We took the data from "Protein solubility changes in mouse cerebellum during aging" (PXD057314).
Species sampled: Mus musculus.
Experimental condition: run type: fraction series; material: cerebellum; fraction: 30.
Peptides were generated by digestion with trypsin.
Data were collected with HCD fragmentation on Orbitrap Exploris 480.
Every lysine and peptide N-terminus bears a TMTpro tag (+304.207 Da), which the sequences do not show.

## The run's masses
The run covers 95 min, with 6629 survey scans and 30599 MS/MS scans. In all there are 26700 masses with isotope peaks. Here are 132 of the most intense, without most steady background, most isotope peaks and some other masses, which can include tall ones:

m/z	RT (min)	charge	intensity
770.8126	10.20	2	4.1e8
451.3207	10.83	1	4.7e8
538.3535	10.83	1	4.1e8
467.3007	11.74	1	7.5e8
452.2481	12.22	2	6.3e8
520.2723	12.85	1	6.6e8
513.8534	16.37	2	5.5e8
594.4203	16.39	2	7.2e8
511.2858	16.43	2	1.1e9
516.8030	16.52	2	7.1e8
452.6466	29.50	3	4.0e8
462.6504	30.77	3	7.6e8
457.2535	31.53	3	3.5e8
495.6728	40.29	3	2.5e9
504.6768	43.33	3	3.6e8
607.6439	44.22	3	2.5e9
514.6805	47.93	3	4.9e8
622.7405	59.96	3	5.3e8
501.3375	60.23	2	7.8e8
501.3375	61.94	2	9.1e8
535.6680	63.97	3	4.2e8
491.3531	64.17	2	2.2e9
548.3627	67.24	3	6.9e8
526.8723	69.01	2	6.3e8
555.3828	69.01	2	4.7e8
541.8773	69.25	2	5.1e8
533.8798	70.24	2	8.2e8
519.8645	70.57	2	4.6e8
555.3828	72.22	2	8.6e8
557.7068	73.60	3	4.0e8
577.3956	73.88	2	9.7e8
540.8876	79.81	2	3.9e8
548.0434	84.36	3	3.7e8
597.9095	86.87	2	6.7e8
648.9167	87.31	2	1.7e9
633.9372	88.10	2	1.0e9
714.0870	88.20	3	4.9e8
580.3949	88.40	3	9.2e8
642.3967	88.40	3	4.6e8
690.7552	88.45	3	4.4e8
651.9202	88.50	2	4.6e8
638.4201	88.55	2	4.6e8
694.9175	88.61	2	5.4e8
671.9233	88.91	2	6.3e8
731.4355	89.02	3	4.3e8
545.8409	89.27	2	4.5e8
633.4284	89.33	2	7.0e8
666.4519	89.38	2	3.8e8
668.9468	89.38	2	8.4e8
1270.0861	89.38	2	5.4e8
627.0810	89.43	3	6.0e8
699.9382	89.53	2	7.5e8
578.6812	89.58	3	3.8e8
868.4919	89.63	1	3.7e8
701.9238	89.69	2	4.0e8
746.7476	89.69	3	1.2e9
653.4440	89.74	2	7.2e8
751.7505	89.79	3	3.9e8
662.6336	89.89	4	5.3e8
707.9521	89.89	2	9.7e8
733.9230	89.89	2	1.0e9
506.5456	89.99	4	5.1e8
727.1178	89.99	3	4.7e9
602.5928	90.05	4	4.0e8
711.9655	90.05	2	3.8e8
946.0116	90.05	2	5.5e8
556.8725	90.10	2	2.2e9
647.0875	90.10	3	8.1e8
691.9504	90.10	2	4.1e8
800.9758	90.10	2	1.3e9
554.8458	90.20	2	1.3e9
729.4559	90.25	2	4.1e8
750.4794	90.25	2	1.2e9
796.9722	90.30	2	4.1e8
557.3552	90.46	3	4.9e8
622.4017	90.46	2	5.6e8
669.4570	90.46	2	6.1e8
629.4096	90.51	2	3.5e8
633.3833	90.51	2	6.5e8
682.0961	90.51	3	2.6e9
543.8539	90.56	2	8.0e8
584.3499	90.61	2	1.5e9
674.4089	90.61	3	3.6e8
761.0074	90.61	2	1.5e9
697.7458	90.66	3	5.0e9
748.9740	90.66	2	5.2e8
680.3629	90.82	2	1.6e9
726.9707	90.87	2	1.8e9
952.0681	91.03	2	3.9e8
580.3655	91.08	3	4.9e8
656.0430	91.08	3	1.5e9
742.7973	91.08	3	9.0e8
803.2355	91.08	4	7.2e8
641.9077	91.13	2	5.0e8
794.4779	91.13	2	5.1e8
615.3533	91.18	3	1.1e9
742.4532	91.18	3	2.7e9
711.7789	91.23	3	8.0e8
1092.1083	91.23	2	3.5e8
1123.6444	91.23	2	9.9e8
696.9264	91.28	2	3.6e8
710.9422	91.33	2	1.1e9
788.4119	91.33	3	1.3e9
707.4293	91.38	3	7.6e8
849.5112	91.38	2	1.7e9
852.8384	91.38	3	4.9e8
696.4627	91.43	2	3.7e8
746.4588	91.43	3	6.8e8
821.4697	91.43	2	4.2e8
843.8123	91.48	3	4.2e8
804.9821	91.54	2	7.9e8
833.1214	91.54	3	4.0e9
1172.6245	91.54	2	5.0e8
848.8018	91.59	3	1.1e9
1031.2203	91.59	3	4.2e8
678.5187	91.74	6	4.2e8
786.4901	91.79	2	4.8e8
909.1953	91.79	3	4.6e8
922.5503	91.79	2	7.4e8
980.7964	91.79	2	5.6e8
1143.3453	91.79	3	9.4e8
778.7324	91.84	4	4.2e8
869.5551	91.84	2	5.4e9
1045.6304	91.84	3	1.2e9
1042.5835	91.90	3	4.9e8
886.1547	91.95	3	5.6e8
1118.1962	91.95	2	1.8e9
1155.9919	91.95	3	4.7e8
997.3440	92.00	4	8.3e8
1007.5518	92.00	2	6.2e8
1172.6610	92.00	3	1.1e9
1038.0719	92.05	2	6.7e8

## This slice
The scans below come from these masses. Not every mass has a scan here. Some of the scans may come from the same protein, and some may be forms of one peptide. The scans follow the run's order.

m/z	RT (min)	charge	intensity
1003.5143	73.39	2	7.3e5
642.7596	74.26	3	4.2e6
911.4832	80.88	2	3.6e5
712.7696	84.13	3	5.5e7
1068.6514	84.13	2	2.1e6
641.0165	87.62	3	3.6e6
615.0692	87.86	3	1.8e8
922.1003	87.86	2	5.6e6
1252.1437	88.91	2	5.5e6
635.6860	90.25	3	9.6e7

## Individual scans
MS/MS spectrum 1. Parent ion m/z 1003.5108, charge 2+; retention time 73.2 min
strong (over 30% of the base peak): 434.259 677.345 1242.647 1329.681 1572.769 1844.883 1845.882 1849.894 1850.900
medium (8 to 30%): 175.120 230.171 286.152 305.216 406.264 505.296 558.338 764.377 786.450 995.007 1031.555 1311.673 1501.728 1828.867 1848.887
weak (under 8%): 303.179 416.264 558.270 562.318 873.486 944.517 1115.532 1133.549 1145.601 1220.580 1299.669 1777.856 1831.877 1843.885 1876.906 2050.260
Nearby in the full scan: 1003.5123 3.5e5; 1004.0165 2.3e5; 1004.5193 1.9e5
Peak labels:
* 175.12 = y1
* 286.15 = y2-NH3
* 303.18 = y2
* 305.22 = whole tag
* 406.26 = a1
* 416.26 = y3
* 434.26 = b1
* 505.30 = b2
* 558.34 = y5
* 562.32 = b3
* 677.35 = b4
* 764.38 = b5
* 786.45 = y7
* 873.49 = y8
* 944.52 = y9
* 995.01 = prec-NH3++
* 1031.56 = y10
* 1115.53 = b9-H2O
* 1133.55 = b9
* 1145.60 = y11
* 1220.58 = b10
* 1242.65 = y12
* 1311.67 = y13-H2O
* 1329.68 = y13
* 1501.73 = y15
* 1572.77 = y16
Potential peptides:
  EAGDSPNSASVEAALQR - very high
From: Integrator complex assembly factor BRAT1 (Brat1, Q8C3R1)

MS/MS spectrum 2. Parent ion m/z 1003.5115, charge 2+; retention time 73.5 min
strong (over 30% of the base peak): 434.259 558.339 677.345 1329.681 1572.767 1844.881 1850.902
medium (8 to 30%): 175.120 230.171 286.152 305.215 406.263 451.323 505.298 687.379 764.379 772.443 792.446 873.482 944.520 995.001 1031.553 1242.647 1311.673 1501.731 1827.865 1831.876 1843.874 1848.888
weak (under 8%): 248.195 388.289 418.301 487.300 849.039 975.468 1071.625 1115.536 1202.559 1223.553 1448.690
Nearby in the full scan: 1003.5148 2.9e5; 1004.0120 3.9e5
Same precursor as scan 1 and at about the same time. Shared peaks include that scan's y5, y8, y9, y10, y12, y13, y15 and y16.
Peak labels:
* 175.12 = y1
* 286.15 = y2-NH3
* 305.22 = whole tag
* 406.26 = a1
* 434.26 = b1
* 487.30 = y4
* 505.30 = b2
* 558.34 = y5
* 677.35 = b4
* 687.38 = y6
* 764.38 = b5
* 873.48 = y8
* 944.52 = y9
* 975.47 = b7
* 995.00 = prec-NH3++
* 1031.55 = y10
* 1115.54 = b9-H2O
* 1202.56 = b10-H2O
* 1242.65 = y12
* 1311.67 = y13-H2O
* 1329.68 = y13
* 1448.69 = b12
* 1501.73 = y15
* 1572.77 = y16
Potential peptides:
  EAGDSPNSASVEAALQR - very high
From: Integrator complex assembly factor BRAT1 (Brat1, Q8C3R1)

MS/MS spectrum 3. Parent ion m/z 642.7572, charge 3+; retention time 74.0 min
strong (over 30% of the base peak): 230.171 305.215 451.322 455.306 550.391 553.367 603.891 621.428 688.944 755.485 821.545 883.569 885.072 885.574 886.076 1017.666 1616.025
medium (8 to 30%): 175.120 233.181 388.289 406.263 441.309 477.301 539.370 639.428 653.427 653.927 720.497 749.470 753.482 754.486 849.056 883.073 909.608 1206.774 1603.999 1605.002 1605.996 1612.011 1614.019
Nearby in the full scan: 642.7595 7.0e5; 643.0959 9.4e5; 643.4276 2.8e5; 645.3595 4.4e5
Peak labels:
* 305.22 = whole tag
* 406.26 = b1
* 451.32 = y1
* 455.31 = b3++
* 477.30 = b2
* 550.39 = y2
* 553.37 = b5++
* 603.89 = b6++
* 621.43 = y3
* 653.43 = b7++
* 653.93 = b7++ iso1
* 688.94 = b8++
* 720.50 = y4
* 821.55 = y5
* 909.61 = b3
* 1017.67 = y7
* 1206.77 = b6
Potential peptides:
  TAKPVTVAVK - very high
From: Fibroblast growth factor receptor 3 (Fgfr3, Q61851)

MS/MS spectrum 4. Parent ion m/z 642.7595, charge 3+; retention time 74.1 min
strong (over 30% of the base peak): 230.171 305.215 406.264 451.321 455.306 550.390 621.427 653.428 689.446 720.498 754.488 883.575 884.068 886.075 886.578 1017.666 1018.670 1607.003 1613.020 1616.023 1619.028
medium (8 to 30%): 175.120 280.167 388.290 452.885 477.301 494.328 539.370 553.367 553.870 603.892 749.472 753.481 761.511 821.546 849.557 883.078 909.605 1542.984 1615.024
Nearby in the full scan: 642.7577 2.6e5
Same precursor as scan 3 and at about the same time. Shared peaks include scan 3's b6++, b7++, y1, y2, y3, y4, y5 and y7.
Peak labels:
* 305.22 = whole tag
* 406.26 = b1
* 451.32 = y1
* 455.31 = b3++
* 477.30 = b2
* 550.39 = y2
* 553.37 = b5++
* 603.89 = b6++
* 621.43 = y3
* 653.43 = b7++
* 720.50 = y4
* 821.55 = y5
* 909.61 = b3
* 1017.67 = y7
* 1018.67 = y7 iso1
Potential peptides:
  TAKPVTVAVK - very high
From: Fibroblast growth factor receptor 3 (Fgfr3, Q61851)

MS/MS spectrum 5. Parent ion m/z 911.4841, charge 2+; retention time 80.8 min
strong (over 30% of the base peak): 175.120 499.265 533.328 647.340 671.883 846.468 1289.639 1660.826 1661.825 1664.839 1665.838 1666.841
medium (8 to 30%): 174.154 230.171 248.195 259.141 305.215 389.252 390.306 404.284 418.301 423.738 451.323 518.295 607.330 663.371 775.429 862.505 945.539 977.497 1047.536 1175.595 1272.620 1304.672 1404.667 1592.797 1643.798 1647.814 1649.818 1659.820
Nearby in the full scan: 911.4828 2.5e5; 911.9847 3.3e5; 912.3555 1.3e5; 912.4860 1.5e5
Peak labels:
* 175.12 = y1
* 259.14 = y2-NH3
* 305.22 = whole tag
* 389.25 = y3
* 390.31 = a1
* 418.30 = b1
* 518.30 = y4
* 533.33 = b2
* 647.34 = y5
* 775.43 = b4
* 846.47 = b5
* 945.54 = b6
* 1047.54 = y9
* 1175.60 = y10
* 1272.62 = y11-NH3
* 1289.64 = y11
* 1304.67 = b9
* 1404.67 = y12
Potential peptides:
  LDNQAVTEEELTR - very high
From: Cilia- and flagella-associated protein 410 (Cfap410, Q8C6G1)

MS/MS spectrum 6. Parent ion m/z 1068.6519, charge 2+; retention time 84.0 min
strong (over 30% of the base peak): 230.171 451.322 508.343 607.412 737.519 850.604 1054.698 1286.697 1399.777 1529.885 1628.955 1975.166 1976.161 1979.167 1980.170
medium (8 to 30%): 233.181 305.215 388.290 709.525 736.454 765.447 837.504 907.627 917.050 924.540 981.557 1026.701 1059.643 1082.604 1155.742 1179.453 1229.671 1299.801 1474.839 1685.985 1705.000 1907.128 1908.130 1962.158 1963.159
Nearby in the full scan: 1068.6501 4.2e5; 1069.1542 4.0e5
Peak labels:
* 305.22 = whole tag
* 451.32 = y1
* 508.34 = y2
* 607.41 = y3
* 709.53 = a1
* 736.45 = y4
* 737.52 = b1
* 765.45 = b9++
* 837.50 = y5
* 850.60 = b2
* 907.63 = b3
* 924.54 = y6
* 981.56 = y7
* 1026.70 = a4
* 1054.70 = b4
* 1059.64 = prec-H2O++
* 1082.60 = y8
* 1155.74 = b5
* 1229.67 = y9
* 1286.70 = y10
* 1299.80 = b7
* 1399.78 = y11
* 1529.89 = b9
* 1628.96 = b10
* 1685.99 = b11
Potential peptides:
  KIGFTGSTEVGK - very high
From: Cytosolic 10-formyltetrahydrofolate dehydrogenase (Aldh1l1, Q8R0Y6)

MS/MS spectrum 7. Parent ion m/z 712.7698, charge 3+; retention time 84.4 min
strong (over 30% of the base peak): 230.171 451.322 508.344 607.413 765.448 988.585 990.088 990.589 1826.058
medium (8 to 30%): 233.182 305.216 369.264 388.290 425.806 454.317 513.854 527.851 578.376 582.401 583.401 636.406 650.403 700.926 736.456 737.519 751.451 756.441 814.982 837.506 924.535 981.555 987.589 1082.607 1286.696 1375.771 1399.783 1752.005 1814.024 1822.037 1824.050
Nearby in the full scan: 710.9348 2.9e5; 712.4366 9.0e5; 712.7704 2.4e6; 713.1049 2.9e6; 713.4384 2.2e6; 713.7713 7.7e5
The same neutral mass as scan 6, at another charge and at about the same time. The peaks in common include that scan's y3, y4, y5, y6, y7, y8, y10 and y11.
Peak labels:
* 305.22 = whole tag
* 369.26 = b1++
* 425.81 = b2++
* 451.32 = y1
* 454.32 = b3++
* 508.34 = y2
* 527.85 = b4++
* 578.38 = b5++
* 607.41 = y3
* 650.40 = b7++
* 700.93 = b8++
* 736.46 = y4
* 737.52 = b1
* 756.44 = b9-H2O++
* 765.45 = b9++
* 814.98 = b10++
* 837.51 = y5
* 924.54 = y6
* 981.56 = y7
* 1082.61 = y8
* 1286.70 = y10
* 1399.78 = y11
Potential peptides:
  KIGFTGSTEVGK - very high
From: Cytosolic 10-formyltetrahydrofolate dehydrogenase (Aldh1l1, Q8R0Y6)

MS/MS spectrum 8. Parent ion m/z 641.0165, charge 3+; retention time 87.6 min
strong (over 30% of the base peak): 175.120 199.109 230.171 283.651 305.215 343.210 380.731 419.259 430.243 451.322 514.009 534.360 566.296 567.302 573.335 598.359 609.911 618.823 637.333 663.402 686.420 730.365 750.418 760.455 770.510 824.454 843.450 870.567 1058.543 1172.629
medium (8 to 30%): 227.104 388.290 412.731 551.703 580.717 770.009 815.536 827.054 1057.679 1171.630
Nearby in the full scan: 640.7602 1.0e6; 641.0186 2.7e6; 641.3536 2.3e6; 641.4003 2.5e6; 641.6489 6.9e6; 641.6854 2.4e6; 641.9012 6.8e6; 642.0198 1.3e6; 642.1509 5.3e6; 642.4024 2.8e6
Peak labels:
* 175.12 = y1
* 305.22 = whole tag
* 343.21 = y3
* 419.26 = b1
* 430.24 = y4
* 566.30 = b2
* 567.30 = y5
* 573.34 = b3-CH4SO
* 637.33 = b3
* 686.42 = b4-CH4SO
* 730.37 = y6
* 750.42 = b4
* 843.45 = y7
* 1058.54 = y9
* 1171.63 = y10
Potential peptides:
  NM[Oxidation]ALLSQLYHSPAR - very high
From: ELAV-like protein 1 (Elavl1, P70372)

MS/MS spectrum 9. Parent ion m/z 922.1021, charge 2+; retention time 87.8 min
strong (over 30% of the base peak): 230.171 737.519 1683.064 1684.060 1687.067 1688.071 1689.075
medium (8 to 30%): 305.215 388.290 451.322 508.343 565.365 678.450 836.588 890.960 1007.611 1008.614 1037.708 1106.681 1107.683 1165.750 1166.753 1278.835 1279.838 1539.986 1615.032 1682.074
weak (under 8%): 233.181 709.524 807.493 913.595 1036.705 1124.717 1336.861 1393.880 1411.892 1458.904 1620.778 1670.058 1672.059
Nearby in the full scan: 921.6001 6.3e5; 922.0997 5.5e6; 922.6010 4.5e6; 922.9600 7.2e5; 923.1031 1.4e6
Peak labels:
* 305.22 = whole tag
* 451.32 = y1
* 508.34 = y2
* 565.37 = y3
* 678.45 = y4
* 709.52 = a1
* 737.52 = b1
* 807.49 = y5
* 836.59 = b2
* 1007.61 = y7
* 1036.71 = b4
* 1037.71 = b4 iso1
* 1106.68 = y8
* 1165.75 = b5
* 1278.84 = b6
Potential peptides:
  KVSLELGGK - very high
From: Cytosolic 10-formyltetrahydrofolate dehydrogenase (Aldh1l1, Q8R0Y6) (or a close relative)

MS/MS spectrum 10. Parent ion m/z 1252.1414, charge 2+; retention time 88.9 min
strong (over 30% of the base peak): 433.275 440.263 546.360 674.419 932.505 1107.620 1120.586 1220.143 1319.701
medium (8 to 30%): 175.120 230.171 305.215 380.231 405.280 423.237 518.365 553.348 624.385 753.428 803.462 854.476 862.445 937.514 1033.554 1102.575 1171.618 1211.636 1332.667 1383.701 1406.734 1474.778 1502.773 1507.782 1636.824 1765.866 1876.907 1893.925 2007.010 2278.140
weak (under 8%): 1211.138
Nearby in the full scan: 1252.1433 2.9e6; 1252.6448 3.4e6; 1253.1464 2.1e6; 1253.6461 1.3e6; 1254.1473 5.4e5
Peak labels:
* 175.12 = y1
* 305.22 = whole tag
* 405.28 = a1
* 423.24 = y4-NH3
* 433.28 = b1
* 440.26 = y4
* 518.37 = a2
* 546.36 = b2
* 553.35 = y5
* 624.39 = y6
* 674.42 = b3
* 753.43 = y7
* 803.46 = b4
* 854.48 = y8
* 932.51 = b5
* 937.51 = y9-CH4SO
* 1033.55 = b6
* 1102.58 = b7-H2O
* 1107.62 = y11-CH4SO
* 1120.59 = b7
* 1171.62 = y11
* 1220.14 = prec-CH4SO++
* 1319.70 = y13-CH4SO
* 1332.67 = b9
* 1383.70 = y13
* 1406.73 = y14-CH4SO
* 1474.78 = a11
* 1502.77 = b11
* 1507.78 = y15-CH4SO
* 1636.82 = y16-CH4SO
* 1765.87 = y17-CH4SO
* 1893.93 = y18-CH4SO
* 2007.01 = y19-CH4SO
Potential peptides:
  QLQEETSPDGIM[Oxidation]TEALPPAR - very high
From: NADH dehydrogenase [ubiquinone] 1 beta subcomplex subunit 9 (Ndufb9, Q9CQJ8)

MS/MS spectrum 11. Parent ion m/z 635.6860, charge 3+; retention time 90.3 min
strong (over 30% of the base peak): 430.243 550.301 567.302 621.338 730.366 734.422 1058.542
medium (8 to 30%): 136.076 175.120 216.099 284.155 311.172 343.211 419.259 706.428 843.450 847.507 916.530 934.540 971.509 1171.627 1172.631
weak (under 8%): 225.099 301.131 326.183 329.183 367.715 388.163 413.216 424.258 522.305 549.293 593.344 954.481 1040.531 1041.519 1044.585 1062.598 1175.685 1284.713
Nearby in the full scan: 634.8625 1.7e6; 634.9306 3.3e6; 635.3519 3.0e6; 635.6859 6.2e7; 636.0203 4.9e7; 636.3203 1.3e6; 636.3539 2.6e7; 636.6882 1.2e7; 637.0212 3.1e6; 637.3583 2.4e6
Compared with scan 8, the neutral mass is about 15.99 Da lighter. Recurring here: that scan's y1, y3, y4, y5, y6, y7, y9 and y10. Moved by the same mass: that scan's b2 to 550.30, b3 to 621.34, b4 to 734.42.
Peak labels:
* 136.08 = immonium Y
* 175.12 = y1
* 216.10 = internal-SQ
* 225.10 = internal-HS
* 284.16 = y5++
* 301.13 = internal-YH
* 311.17 = internal-LSQ-H2O
* 326.18 = y3-NH3
* 329.18 = internal-LSQ
* 343.21 = y3
* 388.16 = internal-YHS
* 413.22 = y4-NH3
* 419.26 = b1
* 430.24 = y4
* 522.31 = a2
* 549.29 = y5-H2O
* 550.30 = b2
* 567.30 = y5
* 593.34 = a3
* 621.34 = b3
* 706.43 = a4
* 730.37 = y6
* 734.42 = b4
* 843.45 = y7
* 847.51 = b5
* 916.53 = b6-H2O
* 934.54 = b6
* 954.48 = y8-NH3
* 971.51 = y8
* 1040.53 = y9-H2O
* 1041.52 = y9-NH3
* 1044.59 = b7-H2O
* 1058.54 = y9
* 1062.60 = b7
* 1171.63 = y10
* 1172.63 = y10 iso1
* 1175.69 = b8
* 1284.71 = y11
Potential peptides:
  NMALLSQLYHSPAR - very high
From: ELAV-like protein 1 (Elavl1, P70372)

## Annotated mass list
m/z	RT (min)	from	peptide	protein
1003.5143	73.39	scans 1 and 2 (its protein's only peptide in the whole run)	EAGDSPNSASVEAALQR	Brat1 (rests on one peptide)
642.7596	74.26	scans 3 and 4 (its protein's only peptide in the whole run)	TAKPVTVAVK	Fgfr3 (rests on one peptide)
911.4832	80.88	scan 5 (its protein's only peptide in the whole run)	LDNQAVTEEELTR	Cfap410 (rests on one peptide)
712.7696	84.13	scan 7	KIGFTGSTEVGK	Aldh1l1
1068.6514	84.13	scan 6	KIGFTGSTEVGK	Aldh1l1
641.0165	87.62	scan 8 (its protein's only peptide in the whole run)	NM[Oxidation]ALLSQLYHSPAR	Elavl1 (rests on one peptide)
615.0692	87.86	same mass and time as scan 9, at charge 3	KVSLELGGK	Aldh1l1 (or a close relative)
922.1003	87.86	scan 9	KVSLELGGK	Aldh1l1 (or a close relative)
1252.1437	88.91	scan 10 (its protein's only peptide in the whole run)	QLQEETSPDGIM[Oxidation]TEALPPAR	Ndufb9 (rests on one peptide)
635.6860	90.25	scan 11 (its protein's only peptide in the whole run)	NMALLSQLYHSPAR	Elavl1 (rests on one peptide)

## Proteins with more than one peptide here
- Scans 6, 7 and 9: 2 peptides of Cytosolic 10-formyltetrahydrofolate dehydrogenase (Aldh1l1, Q8R0Y6). These scans cover residues 645-656 and 669-677 of its 902 residues. 1 of the peptides could also come from a close relative.